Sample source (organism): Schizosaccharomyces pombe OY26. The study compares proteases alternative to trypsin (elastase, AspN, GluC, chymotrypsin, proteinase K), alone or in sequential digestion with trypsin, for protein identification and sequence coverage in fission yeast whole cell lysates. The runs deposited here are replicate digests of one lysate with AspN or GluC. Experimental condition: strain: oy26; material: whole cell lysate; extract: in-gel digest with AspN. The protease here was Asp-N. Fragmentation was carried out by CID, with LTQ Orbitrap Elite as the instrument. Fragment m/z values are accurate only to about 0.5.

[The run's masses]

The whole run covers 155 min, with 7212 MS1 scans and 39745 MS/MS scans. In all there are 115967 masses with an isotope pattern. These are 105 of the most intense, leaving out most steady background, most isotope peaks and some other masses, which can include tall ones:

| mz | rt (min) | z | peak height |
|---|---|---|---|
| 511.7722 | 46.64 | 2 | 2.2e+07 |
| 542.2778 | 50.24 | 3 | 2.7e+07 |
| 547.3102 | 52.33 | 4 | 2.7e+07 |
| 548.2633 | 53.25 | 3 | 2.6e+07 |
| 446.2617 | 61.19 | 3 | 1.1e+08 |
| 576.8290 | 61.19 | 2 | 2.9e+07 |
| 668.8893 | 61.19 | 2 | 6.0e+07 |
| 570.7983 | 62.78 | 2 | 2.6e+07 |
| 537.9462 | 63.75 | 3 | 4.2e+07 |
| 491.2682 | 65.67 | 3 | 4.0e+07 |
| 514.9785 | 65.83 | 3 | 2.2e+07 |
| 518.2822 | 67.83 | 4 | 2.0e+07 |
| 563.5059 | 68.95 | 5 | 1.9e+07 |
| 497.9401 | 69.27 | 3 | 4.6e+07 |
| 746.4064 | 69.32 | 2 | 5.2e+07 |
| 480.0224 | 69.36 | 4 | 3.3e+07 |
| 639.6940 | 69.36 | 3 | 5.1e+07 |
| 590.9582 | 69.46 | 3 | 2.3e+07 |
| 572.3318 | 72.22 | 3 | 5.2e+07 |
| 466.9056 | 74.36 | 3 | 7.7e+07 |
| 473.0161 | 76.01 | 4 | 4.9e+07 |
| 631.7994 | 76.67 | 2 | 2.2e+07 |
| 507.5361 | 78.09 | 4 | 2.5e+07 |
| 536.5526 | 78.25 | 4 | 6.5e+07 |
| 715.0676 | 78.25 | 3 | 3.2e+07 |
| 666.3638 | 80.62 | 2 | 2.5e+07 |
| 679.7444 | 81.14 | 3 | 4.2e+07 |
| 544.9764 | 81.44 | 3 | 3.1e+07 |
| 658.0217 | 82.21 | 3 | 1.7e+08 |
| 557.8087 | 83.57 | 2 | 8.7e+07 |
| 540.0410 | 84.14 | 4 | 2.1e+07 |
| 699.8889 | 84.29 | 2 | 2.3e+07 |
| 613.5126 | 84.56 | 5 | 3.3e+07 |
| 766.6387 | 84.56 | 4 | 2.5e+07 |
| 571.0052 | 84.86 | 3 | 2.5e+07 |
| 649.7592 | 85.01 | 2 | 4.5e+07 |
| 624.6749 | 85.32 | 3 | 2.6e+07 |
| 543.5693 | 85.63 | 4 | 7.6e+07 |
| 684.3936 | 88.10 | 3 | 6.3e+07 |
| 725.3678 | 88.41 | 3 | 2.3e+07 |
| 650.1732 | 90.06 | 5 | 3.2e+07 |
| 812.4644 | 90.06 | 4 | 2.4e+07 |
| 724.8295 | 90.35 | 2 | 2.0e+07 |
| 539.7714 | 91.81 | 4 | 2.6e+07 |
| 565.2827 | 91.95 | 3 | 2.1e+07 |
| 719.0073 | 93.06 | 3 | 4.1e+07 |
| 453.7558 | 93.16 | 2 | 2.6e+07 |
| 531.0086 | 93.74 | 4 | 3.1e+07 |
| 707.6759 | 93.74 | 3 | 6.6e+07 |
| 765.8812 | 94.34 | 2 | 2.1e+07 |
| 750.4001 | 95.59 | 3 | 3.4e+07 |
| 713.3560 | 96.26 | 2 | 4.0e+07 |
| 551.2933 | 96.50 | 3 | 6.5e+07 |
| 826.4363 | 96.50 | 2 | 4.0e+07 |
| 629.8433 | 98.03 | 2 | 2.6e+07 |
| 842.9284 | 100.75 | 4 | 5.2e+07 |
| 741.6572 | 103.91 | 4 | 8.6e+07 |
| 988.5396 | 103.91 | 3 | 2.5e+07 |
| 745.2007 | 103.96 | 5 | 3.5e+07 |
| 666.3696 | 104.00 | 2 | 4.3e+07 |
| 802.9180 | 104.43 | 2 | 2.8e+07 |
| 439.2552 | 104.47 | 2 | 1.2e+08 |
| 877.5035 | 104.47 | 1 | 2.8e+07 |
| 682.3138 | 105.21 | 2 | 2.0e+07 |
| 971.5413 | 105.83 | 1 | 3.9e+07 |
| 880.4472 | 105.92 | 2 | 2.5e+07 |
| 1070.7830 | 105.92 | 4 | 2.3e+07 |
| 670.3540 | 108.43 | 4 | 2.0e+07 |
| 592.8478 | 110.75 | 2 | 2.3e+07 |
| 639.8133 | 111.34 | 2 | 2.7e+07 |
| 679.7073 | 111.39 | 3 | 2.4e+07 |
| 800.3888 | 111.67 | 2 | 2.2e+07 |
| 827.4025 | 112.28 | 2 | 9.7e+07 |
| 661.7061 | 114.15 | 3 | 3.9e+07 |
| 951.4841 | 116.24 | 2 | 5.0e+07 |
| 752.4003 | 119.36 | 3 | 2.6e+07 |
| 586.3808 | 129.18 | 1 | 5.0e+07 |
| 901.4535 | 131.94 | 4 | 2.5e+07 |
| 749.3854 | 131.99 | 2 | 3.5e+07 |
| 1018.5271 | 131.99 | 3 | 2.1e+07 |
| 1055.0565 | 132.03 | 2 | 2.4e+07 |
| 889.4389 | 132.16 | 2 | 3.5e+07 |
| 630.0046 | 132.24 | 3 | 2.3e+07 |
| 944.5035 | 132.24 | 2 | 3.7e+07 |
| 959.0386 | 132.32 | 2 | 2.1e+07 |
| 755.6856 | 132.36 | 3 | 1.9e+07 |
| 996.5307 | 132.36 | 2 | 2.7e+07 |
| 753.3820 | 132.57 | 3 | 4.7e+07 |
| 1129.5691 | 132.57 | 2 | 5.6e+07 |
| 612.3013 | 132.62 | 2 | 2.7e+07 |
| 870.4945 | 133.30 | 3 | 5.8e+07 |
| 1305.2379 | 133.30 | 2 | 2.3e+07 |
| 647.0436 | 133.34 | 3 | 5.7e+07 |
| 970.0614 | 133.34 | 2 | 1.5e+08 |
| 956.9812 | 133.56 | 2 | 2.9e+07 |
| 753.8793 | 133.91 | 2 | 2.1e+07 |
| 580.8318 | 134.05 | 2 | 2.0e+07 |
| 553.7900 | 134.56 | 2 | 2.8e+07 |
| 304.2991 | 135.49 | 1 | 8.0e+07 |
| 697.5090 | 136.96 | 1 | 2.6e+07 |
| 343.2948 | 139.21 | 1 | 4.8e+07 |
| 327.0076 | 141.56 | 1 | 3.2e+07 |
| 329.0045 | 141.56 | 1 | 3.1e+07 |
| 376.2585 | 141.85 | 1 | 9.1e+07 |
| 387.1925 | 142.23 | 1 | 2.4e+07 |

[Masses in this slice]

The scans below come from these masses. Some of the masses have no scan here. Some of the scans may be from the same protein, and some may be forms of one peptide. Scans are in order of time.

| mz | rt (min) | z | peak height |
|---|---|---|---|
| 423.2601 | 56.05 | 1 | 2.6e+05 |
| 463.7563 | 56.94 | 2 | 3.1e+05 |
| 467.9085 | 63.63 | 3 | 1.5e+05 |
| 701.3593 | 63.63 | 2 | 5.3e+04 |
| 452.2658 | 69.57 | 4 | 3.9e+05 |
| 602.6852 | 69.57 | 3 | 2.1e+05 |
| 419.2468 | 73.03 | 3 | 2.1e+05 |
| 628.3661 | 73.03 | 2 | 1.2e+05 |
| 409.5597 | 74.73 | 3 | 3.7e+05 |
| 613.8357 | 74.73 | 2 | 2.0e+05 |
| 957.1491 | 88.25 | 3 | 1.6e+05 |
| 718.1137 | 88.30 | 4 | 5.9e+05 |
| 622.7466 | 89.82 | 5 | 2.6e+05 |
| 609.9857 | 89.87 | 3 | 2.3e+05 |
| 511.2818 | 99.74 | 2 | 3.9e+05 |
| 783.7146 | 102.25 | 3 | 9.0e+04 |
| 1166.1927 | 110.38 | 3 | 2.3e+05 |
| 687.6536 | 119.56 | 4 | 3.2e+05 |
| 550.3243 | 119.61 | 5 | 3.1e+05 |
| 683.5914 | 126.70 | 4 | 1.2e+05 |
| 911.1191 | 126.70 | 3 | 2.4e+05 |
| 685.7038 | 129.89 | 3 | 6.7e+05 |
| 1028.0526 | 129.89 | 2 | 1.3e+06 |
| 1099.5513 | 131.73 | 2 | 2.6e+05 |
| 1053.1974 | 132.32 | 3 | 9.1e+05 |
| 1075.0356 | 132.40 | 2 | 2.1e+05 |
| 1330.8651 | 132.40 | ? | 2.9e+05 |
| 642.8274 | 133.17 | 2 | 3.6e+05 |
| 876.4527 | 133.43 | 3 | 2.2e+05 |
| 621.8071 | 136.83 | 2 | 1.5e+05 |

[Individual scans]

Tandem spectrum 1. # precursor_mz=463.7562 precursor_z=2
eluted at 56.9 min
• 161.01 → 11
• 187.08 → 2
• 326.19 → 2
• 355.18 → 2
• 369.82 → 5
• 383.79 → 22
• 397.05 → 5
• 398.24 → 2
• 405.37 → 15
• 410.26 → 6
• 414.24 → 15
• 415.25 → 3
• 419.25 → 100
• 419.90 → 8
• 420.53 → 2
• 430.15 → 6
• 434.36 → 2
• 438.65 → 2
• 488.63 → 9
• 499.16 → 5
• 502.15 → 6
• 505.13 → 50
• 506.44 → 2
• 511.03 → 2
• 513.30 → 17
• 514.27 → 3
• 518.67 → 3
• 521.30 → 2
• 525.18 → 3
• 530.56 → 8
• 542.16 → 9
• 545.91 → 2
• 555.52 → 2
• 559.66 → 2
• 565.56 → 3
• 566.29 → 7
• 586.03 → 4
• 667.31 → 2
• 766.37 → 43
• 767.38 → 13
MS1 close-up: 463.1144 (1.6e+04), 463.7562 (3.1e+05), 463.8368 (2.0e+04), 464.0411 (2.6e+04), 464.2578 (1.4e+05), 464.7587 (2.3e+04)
Possible peptides:
- DIRGAPGVAA [0.99]
Protein: Malate dehydrogenase, mitochondrial (MDH1, Q9Y7R8)
Fragment annotation: y2 at 161.01; y5 at 414.24; y7 at 542.16; b5 at 513.30; b7 at 667.31; b8 at 766.37; b8++ at 383.79; b9++ at 419.25; y5 13C at 415.25; b5 13C at 514.27; b8 13C at 767.38

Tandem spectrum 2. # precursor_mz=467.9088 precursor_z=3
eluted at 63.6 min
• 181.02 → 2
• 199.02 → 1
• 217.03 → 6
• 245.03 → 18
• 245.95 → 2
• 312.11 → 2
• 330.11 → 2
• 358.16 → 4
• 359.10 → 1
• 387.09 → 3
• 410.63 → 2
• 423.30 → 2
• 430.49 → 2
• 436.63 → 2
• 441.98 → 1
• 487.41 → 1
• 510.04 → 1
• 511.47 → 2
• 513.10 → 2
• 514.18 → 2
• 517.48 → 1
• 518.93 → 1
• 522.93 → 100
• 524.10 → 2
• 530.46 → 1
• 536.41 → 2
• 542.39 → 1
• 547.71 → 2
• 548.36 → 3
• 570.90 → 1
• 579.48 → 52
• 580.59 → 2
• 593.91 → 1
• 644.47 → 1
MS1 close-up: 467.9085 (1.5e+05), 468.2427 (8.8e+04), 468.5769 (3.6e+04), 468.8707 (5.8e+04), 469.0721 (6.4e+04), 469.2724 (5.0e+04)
Possible peptides:
- DEIPSVEEKIKD [0.90]
Protein: ATP-dependent (S)-NAD(P)H-hydrate dehydratase (SPCC61.03, O94347)
Fragment annotation: y9++ at 522.93; y10++ at 579.48; b2 at 245.03; a2 at 217.03

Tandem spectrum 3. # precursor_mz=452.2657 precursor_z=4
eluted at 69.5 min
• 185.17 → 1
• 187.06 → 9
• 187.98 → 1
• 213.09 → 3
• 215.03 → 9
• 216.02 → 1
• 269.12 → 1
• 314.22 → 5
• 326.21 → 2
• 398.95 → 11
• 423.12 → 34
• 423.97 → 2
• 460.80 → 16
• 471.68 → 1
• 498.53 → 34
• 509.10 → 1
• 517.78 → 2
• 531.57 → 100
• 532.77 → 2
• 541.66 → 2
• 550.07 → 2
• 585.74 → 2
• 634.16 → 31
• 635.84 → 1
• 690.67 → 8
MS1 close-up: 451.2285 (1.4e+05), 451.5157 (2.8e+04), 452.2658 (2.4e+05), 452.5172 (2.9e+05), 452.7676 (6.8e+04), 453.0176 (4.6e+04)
Possible peptides:
- DVVIIPAGVPRKPGMTR [0.99]
Protein: Malate dehydrogenase, mitochondrial (MDH1, Q9Y7R8)
Fragment annotation: y12++ at 634.16; y13++ at 690.67; y13+++ at 460.80; y14+++ at 498.53; y15+++ at 531.57; b2 at 215.03; b3 at 314.22; a2 at 187.06; y12+++ or y7++ at 423.12

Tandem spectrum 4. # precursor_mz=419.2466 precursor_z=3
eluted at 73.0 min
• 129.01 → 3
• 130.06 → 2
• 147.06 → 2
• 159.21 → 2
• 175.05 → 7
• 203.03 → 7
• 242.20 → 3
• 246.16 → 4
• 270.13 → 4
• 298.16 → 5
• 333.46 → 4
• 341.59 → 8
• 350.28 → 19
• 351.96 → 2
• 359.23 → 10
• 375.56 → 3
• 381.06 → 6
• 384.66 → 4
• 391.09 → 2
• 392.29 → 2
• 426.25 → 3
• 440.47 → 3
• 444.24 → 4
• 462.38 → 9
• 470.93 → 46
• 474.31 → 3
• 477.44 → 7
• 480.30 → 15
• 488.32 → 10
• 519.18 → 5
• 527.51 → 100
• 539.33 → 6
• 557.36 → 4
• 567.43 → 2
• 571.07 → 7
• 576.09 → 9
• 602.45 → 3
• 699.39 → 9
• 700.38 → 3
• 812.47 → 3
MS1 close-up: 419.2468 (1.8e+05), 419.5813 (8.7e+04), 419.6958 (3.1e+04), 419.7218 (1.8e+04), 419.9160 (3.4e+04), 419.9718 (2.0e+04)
Possible peptides:
- DSLKIPNELVK [0.99]
Protein: Putative glutathione S-transferase C1183.02 (SPCC1183.02, O74830)
Fragment annotation: y1 at 147.06; y2 at 246.16; y3 at 359.23; y4 at 488.32; y5 at 602.45; y6 at 699.39; y6++ at 350.28; y7 at 812.47; y8++ at 470.93; y9++ at 527.51; y10++ at 571.07; b2 at 203.03; b4 at 444.24; b5 at 557.36; b7++ at 384.66; b3-H2O at 298.16; b4-H2O at 426.25; b5-H2O at 539.33; b5-H2O++ at 270.13; a2 at 175.05; y6-NH3++ or y6-H2O++ at 341.59; y6 13C at 700.38

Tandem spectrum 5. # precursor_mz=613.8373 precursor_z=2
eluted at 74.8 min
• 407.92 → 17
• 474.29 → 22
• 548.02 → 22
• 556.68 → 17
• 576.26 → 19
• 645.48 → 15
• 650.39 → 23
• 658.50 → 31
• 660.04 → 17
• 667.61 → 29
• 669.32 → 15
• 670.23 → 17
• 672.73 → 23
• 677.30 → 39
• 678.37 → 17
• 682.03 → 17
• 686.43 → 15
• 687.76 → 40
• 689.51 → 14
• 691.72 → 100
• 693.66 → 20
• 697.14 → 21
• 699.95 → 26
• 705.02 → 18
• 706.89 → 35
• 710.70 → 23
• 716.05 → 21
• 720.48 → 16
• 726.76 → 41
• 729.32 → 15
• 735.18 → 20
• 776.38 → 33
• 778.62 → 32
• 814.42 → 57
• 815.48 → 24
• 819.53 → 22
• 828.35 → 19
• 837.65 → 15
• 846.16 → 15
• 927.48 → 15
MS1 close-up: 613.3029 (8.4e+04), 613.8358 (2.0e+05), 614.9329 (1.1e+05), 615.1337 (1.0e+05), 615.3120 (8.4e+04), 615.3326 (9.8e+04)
Possible peptides:
- DALIHRIQFGG [0.99]
Protein: Malate dehydrogenase, mitochondrial (MDH1, Q9Y7R8)
Fragment annotation: y6 at 677.30; y7 at 814.42; y8 at 927.48; b7 at 819.53; y7++ or y4 at 407.92; y6 13C at 678.37; y7 13C at 815.48

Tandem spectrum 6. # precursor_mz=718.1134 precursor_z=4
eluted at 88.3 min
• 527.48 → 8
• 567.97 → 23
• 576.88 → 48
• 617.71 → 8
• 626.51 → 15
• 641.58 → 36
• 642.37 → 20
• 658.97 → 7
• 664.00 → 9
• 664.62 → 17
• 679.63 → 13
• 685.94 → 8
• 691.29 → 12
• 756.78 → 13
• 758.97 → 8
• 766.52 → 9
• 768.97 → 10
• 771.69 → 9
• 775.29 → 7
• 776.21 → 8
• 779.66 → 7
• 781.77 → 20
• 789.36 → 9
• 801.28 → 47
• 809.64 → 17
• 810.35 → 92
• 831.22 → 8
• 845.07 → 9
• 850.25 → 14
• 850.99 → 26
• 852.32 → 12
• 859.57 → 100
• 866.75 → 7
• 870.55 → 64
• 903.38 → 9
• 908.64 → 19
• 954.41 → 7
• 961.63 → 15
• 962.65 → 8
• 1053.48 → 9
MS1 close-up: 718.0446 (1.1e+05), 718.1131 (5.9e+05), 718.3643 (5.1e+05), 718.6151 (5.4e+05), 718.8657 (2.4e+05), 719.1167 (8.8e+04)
Possible peptides:
- DIGHINTTSNVVGYAPDDKGLEKALNGA [0.90]
Protein: Malate dehydrogenase, mitochondrial (MDH1, Q9Y7R8)
Fragment annotation: y13++ at 664.62; y15++ at 781.77; y16++ at 810.35; y17++ at 859.57; b8 at 852.32; b10 at 1053.48; b10++ at 527.48; b11++ at 576.88; b12++ at 626.51; b20+++ at 685.94; b25+++ at 870.55

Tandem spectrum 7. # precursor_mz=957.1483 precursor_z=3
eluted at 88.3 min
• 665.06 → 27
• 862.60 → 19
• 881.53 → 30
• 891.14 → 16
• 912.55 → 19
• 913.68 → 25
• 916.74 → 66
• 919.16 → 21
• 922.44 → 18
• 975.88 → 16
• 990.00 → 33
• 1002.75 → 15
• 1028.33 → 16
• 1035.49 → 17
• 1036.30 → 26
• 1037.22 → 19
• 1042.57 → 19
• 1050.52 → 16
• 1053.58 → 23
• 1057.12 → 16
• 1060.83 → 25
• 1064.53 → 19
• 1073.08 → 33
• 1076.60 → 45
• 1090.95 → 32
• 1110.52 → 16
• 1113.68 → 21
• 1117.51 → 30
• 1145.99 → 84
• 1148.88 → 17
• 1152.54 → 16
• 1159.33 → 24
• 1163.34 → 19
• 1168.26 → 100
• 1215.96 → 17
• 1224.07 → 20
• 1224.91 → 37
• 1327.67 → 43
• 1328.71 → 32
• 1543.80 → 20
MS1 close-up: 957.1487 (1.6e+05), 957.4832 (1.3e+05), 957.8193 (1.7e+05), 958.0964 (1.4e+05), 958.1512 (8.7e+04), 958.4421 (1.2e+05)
Possible peptides:
- DIGHINTTSNVVGYAPDDKGLEKALNGA [0.90]
Protein: Malate dehydrogenase, mitochondrial (MDH1, Q9Y7R8)
Fragment annotation: y13 at 1327.67; y22++ at 1110.52; y24++ at 1224.07; y27+++ at 919.16; b10 at 1053.58; b11 at 1152.54; b20++ at 1028.33; b22++ at 1148.88; y15-H2O at 1543.80; b9-NH3 at 922.44; b10-H2O at 1035.49; y13 13C at 1328.71

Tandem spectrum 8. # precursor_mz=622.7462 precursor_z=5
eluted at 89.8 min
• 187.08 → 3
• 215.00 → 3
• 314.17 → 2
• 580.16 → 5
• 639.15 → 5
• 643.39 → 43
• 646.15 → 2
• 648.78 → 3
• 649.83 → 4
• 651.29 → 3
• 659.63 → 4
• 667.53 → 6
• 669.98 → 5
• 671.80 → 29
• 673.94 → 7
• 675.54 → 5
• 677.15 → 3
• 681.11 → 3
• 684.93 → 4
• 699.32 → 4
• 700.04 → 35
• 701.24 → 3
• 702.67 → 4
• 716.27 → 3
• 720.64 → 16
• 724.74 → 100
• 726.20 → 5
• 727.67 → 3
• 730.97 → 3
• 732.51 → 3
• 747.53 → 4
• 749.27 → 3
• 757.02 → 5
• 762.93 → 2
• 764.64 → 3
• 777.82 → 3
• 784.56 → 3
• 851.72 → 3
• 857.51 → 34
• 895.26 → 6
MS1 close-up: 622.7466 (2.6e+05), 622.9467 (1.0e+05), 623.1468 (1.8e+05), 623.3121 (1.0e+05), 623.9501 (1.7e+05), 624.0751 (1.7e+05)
Possible peptides:
- DVVIIPAGVPRKPGMTRDDLFATNASIVR with an M+1 precursor [0.70]
Protein: Malate dehydrogenase, mitochondrial (MDH1, Q9Y7R8), if the peptide is right
Fragment annotation: y24+++ at 857.51; b2 at 215.00; b3 at 314.17; b13++ at 671.80; b14++ at 700.04; b8-H2O at 747.53; a2 at 187.08

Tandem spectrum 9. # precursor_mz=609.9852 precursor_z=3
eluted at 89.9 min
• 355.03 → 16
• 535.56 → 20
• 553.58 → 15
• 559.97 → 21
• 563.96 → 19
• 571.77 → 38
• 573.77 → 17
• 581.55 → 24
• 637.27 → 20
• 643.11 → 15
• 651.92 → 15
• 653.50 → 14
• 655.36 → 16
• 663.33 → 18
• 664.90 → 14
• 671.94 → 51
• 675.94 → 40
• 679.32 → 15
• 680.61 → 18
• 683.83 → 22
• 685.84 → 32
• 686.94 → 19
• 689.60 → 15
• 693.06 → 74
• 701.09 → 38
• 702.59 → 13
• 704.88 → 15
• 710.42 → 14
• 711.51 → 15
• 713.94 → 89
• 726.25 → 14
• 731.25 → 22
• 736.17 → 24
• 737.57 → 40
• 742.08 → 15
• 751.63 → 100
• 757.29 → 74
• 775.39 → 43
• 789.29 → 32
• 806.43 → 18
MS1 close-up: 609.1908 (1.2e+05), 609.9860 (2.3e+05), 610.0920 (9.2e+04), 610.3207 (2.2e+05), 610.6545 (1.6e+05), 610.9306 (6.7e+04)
Possible peptides:
- DTVKNIFEAVRKC[Carbamidomethyl]TF [0.90]
Protein: Probable importin subunit beta-4 (kap123, O60100)
Fragment annotation: y5 at 711.51; y11++ at 693.06; y12++ at 757.29; y13++ at 806.43; y14+++ at 571.77; b11++ at 637.27

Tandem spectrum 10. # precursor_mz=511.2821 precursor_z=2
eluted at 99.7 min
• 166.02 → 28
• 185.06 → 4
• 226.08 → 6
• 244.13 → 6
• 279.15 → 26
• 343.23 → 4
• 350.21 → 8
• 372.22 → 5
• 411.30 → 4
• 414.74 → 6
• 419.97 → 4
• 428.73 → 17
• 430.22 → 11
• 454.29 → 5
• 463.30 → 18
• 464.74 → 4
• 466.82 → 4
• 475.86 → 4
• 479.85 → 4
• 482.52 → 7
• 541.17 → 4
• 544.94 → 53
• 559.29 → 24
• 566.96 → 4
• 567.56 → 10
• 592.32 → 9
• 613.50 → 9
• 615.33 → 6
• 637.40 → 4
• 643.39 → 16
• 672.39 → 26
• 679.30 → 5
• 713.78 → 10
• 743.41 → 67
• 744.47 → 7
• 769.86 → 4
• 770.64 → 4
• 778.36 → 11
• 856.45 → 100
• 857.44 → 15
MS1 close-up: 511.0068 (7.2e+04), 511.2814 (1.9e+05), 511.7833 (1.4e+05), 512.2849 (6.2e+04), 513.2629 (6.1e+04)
Possible peptides:
- DKVSELALF [0.99]
Protein: Malate dehydrogenase, mitochondrial (MDH1, Q9Y7R8)
Fragment annotation: y1 at 166.02; y2 at 279.15; y3 at 350.21; y4 at 463.30; y5 at 592.32; y6 at 679.30; y7 at 778.36; b2 at 244.13; b3 at 343.23; b4 at 430.22; b5 at 559.29; b6 at 672.39; b7 at 743.41; b7++ at 372.22; b8 at 856.45; b8++ at 428.73; b2-H2O at 226.08; b5-H2O at 541.17; b7 13C at 744.47; b8 13C at 857.44

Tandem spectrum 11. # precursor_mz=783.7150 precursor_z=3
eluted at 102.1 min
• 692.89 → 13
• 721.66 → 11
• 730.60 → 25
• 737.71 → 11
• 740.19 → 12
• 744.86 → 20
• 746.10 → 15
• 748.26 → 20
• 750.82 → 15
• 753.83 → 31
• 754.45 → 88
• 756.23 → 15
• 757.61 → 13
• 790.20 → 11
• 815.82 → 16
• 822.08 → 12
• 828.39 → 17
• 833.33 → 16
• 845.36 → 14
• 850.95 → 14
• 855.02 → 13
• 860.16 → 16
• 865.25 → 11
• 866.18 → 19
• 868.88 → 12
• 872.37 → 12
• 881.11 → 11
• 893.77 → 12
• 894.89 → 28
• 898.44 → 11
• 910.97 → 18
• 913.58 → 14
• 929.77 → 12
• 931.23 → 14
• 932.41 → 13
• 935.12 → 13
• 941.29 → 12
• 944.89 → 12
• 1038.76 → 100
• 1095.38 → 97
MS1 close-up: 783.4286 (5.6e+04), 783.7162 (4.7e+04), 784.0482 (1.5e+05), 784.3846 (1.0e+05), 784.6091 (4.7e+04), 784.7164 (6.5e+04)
Possible peptides: not identified

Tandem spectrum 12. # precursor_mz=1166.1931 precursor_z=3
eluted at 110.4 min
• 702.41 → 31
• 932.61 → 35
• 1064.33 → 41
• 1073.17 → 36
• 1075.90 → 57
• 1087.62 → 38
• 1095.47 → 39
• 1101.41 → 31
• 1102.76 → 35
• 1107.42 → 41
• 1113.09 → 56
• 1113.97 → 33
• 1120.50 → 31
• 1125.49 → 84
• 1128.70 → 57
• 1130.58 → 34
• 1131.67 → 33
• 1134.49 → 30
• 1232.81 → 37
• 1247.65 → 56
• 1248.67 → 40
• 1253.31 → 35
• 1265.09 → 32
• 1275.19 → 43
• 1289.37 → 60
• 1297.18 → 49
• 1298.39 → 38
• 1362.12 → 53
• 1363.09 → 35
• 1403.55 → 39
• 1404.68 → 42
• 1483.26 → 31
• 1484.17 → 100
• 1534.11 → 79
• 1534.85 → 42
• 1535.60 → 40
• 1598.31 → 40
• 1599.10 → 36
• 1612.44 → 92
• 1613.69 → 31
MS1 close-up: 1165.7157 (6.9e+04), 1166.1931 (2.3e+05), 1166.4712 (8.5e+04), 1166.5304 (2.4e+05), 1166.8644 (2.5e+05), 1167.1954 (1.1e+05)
Possible peptides:
- DSVETNEEEN[Deamidated]DEELEKAMGVNSAIAMEKEIAA [0.45]
- DSVETNEEENDEELEKAMGVN[Deamidated]SAIAMEKEIAA [0.10]
Protein: Probable importin subunit beta-4 (kap123, O60100), if the peptide is right
Fragment annotation under the best match: y12 at 1247.65; y14 at 1403.55; y15 at 1534.85; y23++ at 1232.81; y24++ at 1297.18; y25++ at 1362.12; y27++ at 1483.26; y28++ at 1534.11; y29++ at 1598.31; b19++ at 1075.90; b20++ at 1125.49; b29++ at 1612.44; b30+++ at 1113.09; y20+++ or y14++ at 702.41; y12 13C at 1248.67; y14 13C at 1404.68

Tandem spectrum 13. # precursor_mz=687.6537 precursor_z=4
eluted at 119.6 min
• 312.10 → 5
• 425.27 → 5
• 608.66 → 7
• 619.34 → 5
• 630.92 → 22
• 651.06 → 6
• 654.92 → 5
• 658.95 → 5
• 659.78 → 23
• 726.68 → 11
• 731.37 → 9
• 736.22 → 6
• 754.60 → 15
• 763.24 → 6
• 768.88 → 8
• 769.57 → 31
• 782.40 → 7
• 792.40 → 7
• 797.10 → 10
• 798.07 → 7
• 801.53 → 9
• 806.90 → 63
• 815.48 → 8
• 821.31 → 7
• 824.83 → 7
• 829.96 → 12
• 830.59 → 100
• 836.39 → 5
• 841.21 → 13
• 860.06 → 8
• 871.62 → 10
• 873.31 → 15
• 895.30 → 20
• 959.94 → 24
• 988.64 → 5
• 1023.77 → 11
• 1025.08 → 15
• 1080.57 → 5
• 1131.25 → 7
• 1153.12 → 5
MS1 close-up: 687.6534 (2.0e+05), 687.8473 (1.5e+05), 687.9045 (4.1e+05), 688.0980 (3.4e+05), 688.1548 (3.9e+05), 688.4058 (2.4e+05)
Possible peptides:
- DITLKEPESIVRHAFGRVIAALAKL [0.90]
Protein: Probable importin subunit beta-4 (kap123, O60100)
Fragment annotation: y20+++ at 726.68; y21+++ at 769.57; b23+++ at 830.59; b3-H2O at 312.10; b4-H2O at 425.27; b15-H2O++ at 860.06; y22+++ or b22+++ at 806.90; b18++ or y19++ at 1025.08

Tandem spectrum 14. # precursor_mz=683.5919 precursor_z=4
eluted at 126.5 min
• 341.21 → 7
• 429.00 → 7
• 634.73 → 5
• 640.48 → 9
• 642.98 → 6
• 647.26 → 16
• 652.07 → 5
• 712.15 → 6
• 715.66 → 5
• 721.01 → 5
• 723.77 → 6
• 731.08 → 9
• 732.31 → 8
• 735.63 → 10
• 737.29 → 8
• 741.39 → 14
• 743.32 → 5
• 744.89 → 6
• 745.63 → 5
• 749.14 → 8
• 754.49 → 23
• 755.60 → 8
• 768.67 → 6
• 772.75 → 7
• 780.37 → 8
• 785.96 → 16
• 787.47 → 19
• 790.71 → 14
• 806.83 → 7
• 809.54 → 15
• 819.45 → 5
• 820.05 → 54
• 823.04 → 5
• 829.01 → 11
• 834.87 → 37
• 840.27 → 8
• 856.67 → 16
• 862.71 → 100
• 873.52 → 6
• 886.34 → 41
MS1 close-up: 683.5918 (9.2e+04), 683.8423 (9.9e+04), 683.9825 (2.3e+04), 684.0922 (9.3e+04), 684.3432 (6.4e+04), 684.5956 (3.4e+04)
Possible peptides:
- DDYEKLC[Carbamidomethyl]EVVMEVLQKQHIVQAG [0.90]
Protein: Probable importin subunit beta-4 (kap123, O60100)
Fragment annotation: y13++ at 741.39; y14++ at 790.71; y15++ at 840.27; y19+++ at 737.29; y20+++ at 780.37; y21+++ at 834.87; b20+++ at 820.05; b22+++ at 886.34; b14++ or b21+++ at 862.71

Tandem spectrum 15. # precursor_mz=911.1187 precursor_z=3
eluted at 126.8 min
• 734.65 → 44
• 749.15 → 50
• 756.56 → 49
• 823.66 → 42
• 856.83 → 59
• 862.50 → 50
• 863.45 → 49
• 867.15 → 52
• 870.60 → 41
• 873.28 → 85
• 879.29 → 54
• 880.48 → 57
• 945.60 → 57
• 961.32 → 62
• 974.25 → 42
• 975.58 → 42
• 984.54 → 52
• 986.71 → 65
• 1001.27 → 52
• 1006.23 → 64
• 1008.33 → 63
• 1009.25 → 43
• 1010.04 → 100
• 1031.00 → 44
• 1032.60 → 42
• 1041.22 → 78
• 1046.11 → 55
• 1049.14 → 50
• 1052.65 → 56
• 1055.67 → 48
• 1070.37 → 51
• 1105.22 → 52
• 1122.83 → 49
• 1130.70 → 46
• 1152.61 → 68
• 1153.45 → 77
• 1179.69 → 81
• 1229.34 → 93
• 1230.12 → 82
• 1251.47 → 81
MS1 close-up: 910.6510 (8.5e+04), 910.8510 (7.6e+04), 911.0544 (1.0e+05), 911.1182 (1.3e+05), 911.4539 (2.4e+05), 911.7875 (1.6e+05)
Possible peptides:
- DDYEKLC[Carbamidomethyl]EVVMEVLQKQHIVQAG [0.99]
Protein: Probable importin subunit beta-4 (kap123, O60100)
Fragment annotation: y8 at 880.48; y9 at 1008.33; y17++ at 984.54; y18++ at 1041.22; y19++ at 1105.22; b12++ at 756.56; b19++ at 1179.69; b20++ at 1229.34; b10 or y21++ at 1251.47; y9 13C at 1009.25

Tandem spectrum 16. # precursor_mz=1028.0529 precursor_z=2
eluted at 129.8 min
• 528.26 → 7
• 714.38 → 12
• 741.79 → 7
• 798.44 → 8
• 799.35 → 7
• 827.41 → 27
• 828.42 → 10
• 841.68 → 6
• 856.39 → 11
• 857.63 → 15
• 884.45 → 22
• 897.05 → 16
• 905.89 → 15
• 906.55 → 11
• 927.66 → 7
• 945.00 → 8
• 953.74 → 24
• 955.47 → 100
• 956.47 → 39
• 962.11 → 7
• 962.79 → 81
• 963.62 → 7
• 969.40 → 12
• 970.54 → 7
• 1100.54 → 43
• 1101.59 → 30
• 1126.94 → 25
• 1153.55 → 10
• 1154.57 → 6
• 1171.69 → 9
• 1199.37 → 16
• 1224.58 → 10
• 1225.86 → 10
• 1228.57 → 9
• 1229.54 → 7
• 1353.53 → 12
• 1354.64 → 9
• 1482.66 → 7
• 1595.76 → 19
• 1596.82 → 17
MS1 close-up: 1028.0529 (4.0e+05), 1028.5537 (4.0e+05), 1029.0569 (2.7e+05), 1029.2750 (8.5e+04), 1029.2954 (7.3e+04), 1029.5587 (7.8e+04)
Possible peptides:
- DILSERIGAPTAEEISQLL [0.99]
Protein: Probable importin subunit beta-4 (kap123, O60100)
Fragment annotation: y10 at 1100.54; y11 at 1171.69; y12 at 1228.57; y16++ at 857.63; b6 at 714.38; b7 at 827.41; b8 at 884.45; b9 at 955.47; b11 at 1153.55; b12 at 1224.58; b13 at 1353.53; b14 at 1482.66; b14++ at 741.79; b15 at 1595.76; b15++ at 798.44; b17++ at 905.89; b18++ at 962.79; a8 at 856.39; b7 13C at 828.42; b9 13C at 956.47; y10 13C at 1101.59; y12 13C at 1229.54; b13 13C at 1354.64; b15 13C at 1596.82

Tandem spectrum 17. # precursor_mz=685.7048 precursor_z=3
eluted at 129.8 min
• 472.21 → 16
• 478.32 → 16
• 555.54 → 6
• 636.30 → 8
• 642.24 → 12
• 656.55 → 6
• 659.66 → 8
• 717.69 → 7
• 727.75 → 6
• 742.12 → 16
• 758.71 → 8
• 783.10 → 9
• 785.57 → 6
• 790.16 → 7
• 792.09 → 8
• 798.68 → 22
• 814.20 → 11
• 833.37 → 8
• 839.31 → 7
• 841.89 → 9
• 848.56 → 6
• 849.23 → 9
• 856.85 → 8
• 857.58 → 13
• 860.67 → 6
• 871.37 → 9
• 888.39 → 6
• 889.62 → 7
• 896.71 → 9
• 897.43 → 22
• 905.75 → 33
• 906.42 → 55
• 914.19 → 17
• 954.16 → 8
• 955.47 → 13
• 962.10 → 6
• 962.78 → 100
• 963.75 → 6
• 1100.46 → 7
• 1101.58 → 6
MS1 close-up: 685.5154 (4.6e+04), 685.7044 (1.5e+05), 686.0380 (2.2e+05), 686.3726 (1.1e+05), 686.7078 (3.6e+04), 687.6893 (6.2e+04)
Same neutral mass as scan 16, in a different charge state and at about the same time. Shared peaks include that scan's b9, b14++, b15++, b18++, y10 and y16++.
Possible peptides:
- DILSERIGAPTAEEISQLL [0.99]
Protein: Probable importin subunit beta-4 (kap123, O60100)
Fragment annotation: y10 at 1100.46; y15++ at 814.20; y16++ at 857.58; y17++ at 914.19; b9 at 955.47; b9++ at 478.32; b14++ at 742.12; b15++ at 798.68; b16++ at 841.89; b17++ at 906.42; b18++ at 962.78; y16-H2O++ at 848.56; b16-NH3++ or b16-H2O++ at 833.37; b17-NH3++ or b17-H2O++ at 897.43

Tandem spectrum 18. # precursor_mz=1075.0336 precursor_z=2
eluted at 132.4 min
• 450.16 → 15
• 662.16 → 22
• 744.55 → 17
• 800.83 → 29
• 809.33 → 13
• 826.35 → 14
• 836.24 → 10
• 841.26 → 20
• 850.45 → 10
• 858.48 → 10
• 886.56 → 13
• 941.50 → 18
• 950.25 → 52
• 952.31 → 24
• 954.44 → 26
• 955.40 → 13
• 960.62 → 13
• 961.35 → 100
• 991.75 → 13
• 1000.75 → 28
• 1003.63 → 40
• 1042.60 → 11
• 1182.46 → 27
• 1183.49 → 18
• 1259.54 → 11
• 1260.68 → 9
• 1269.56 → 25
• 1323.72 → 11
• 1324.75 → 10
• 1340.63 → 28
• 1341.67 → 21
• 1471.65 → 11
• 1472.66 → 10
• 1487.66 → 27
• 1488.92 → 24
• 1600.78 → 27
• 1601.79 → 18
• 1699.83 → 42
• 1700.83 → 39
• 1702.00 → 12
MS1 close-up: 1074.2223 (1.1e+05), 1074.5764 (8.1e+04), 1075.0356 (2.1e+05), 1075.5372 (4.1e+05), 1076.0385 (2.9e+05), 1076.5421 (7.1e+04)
Possible peptides:
- DLPEGKWNELSAFLVQATM [0.99]
Protein: Probable importin subunit beta-4 (kap123, O60100)
Fragment annotation: y4 at 450.16; y6 at 662.16; y12 at 1323.72; y17++ at 961.35; b7 at 826.35; b10 at 1182.46; b11 at 1269.56; b12 at 1340.63; b13 at 1487.66; b13++ at 744.55; b14 at 1600.78; b14++ at 800.83; b15 at 1699.83; b15++ at 850.45; b17++ at 950.25; y7 or b7-NH3 at 809.33; b10 13C at 1183.49; y12 13C at 1324.75; b12 13C at 1341.67; b14 13C at 1601.79; b15 13C at 1700.83

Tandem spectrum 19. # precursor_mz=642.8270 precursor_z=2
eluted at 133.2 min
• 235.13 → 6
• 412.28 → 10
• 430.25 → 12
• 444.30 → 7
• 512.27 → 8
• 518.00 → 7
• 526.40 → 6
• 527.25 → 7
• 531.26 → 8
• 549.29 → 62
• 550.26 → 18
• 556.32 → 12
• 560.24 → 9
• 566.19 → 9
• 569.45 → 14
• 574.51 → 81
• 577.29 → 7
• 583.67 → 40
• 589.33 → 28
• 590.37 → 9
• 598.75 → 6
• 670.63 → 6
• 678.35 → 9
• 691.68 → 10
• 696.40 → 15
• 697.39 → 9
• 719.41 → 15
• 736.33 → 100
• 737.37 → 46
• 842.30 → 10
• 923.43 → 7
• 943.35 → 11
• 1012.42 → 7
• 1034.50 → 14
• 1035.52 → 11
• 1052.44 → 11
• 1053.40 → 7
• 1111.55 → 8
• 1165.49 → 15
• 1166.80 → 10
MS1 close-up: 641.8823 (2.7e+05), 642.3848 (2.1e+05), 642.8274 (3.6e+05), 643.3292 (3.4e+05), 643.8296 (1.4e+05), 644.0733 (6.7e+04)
Possible peptides:
- DFVNLFSQTIT [0.99]
Protein: Probable importin subunit beta-4 (kap123, O60100)
Fragment annotation: y5 at 549.29; y6 at 696.40; b5 at 589.33; b6 at 736.33; b9 at 1052.44; b10 at 1165.49; y4-H2O at 444.30; y5-H2O at 531.26; y6-H2O at 678.35; b6-NH3 at 719.41; b9-H2O at 1034.50; a2 at 235.13; y5 13C at 550.26; b5 13C at 590.37; y6 13C at 697.39; b6 13C at 737.37; b9-H2O 13C at 1035.52; b9 13C at 1053.40

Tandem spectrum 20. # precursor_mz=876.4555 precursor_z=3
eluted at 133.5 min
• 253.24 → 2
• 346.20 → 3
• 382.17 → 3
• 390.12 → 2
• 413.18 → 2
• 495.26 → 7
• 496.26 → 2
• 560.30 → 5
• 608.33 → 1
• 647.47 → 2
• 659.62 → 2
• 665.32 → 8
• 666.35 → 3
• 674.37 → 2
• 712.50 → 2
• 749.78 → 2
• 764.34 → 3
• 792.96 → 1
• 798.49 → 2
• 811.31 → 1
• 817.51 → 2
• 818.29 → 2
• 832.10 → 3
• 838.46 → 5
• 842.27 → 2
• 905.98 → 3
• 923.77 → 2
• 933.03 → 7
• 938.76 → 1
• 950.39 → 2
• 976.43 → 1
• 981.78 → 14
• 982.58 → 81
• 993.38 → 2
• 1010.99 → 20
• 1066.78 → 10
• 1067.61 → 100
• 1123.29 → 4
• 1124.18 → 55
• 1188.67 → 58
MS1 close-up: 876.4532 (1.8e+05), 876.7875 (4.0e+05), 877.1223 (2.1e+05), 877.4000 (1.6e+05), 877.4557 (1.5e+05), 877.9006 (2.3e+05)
Possible peptides:
- DKSEISGYLPMLMERLVGLLEFS [0.90]
Protein: Probable importin subunit beta-4 (kap123, O60100)
Fragment annotation: y3 at 382.17; y4 at 495.26; y6 at 665.32; y7 at 764.34; y22+++ at 838.46; b17++ at 981.78; b18++ at 1010.99; b19++ at 1066.78; y4 13C at 496.26; y6 13C at 666.35

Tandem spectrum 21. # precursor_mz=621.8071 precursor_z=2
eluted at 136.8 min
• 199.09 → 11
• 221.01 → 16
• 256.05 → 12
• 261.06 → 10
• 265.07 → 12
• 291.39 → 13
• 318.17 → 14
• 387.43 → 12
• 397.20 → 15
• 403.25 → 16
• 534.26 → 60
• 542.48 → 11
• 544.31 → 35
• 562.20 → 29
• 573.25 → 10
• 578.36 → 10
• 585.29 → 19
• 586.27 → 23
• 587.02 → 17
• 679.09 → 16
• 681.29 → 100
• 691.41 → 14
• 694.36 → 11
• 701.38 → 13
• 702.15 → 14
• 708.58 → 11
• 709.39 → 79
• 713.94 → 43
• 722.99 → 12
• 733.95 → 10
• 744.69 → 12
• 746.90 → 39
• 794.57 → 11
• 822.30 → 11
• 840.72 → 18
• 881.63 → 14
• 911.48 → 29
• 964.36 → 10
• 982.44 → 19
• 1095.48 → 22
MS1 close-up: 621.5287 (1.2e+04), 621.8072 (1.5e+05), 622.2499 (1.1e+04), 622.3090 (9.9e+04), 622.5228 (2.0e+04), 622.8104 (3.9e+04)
Possible peptides:
- DVFSLFMAALE [0.99]
Protein: Probable importin subunit beta-4 (kap123, O60100)
Fragment annotation: y2 at 261.06; y4 at 403.25; y5 at 534.26; y6 at 681.29; y7 at 794.57; b5 at 562.20; b6 at 709.39; b8 at 911.48; b9 at 982.44; b10 at 1095.48; b5-H2O at 544.31; b6-H2O at 691.41

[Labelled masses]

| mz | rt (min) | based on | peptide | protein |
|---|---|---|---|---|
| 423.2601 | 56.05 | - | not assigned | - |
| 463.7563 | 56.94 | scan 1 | DIRGAPGVAA | MDH1 |
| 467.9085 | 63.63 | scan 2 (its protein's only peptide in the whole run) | DEIPSVEEKIKD | SPCC61.03 (rests on one peptide) |
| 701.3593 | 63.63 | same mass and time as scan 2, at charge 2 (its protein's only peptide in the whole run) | DEIPSVEEKIKD | SPCC61.03 (rests on one peptide) |
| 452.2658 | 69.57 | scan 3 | DVVIIPAGVPRKPGMTR | MDH1 |
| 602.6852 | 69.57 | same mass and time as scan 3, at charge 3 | DVVIIPAGVPRKPGMTR | MDH1 |
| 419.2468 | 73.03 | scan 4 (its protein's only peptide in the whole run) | DSLKIPNELVK | SPCC1183.02 (rests on one peptide) |
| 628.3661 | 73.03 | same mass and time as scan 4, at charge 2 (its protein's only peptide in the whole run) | DSLKIPNELVK | SPCC1183.02 (rests on one peptide) |
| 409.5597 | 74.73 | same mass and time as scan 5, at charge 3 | DALIHRIQFGG | MDH1 |
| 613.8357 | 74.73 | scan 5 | DALIHRIQFGG | MDH1 |
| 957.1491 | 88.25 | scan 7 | DIGHINTTSNVVGYAPDDKGLEKALNGA | MDH1 |
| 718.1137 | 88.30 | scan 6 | DIGHINTTSNVVGYAPDDKGLEKALNGA | MDH1 |
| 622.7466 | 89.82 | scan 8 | DVVIIPAGVPRKPGMTRDDLFATNASIVR with an M+1 precursor (uncertain) | MDH1, if the peptide is right |
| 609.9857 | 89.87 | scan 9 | DTVKNIFEAVRKC[Carbamidomethyl]TF | kap123 |
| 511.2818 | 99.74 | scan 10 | DKVSELALF | MDH1 |
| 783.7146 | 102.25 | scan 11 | not assigned | - |
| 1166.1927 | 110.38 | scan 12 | DSVETNEEEN[Deamidated]DEELEKAMGVNSAIAMEKEIAA (only a guess) | kap123, if the peptide is right |
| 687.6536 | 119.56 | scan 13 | DITLKEPESIVRHAFGRVIAALAKL | kap123 |
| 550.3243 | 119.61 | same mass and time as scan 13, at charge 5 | DITLKEPESIVRHAFGRVIAALAKL | kap123 |
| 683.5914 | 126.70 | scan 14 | DDYEKLC[Carbamidomethyl]EVVMEVLQKQHIVQAG | kap123 |
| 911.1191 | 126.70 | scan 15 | DDYEKLC[Carbamidomethyl]EVVMEVLQKQHIVQAG | kap123 |
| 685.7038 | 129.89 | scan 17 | DILSERIGAPTAEEISQLL | kap123 |
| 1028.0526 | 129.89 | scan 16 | DILSERIGAPTAEEISQLL | kap123 |
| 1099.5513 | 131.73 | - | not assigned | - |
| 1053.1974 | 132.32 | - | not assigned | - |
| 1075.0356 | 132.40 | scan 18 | DLPEGKWNELSAFLVQATM | kap123 |
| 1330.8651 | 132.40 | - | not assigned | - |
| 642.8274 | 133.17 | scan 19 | DFVNLFSQTIT | kap123 |
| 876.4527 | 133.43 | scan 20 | DKSEISGYLPMLMERLVGLLEFS | kap123 |
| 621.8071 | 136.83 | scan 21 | DVFSLFMAALE | kap123 |

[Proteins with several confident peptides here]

- Scans 1, 3, 5, 6, 7 and 10: 5 peptides of Malate dehydrogenase, mitochondrial (MDH1, Q9Y7R8). These scans cover residues 52-115 and 227-237 of its 341 residues. Scan 8 may belong here too.
- Scans 9, 13, 14, 15, 16, 17, 18, 19, 20 and 21: 8 peptides of Probable importin subunit beta-4 (kap123, O60100). These scans cover residues 90-133, 163-173, 456-478, 610-628, 732-746, 779-801 and 894-904 of its 1067 residues. Scan 12 may belong here too.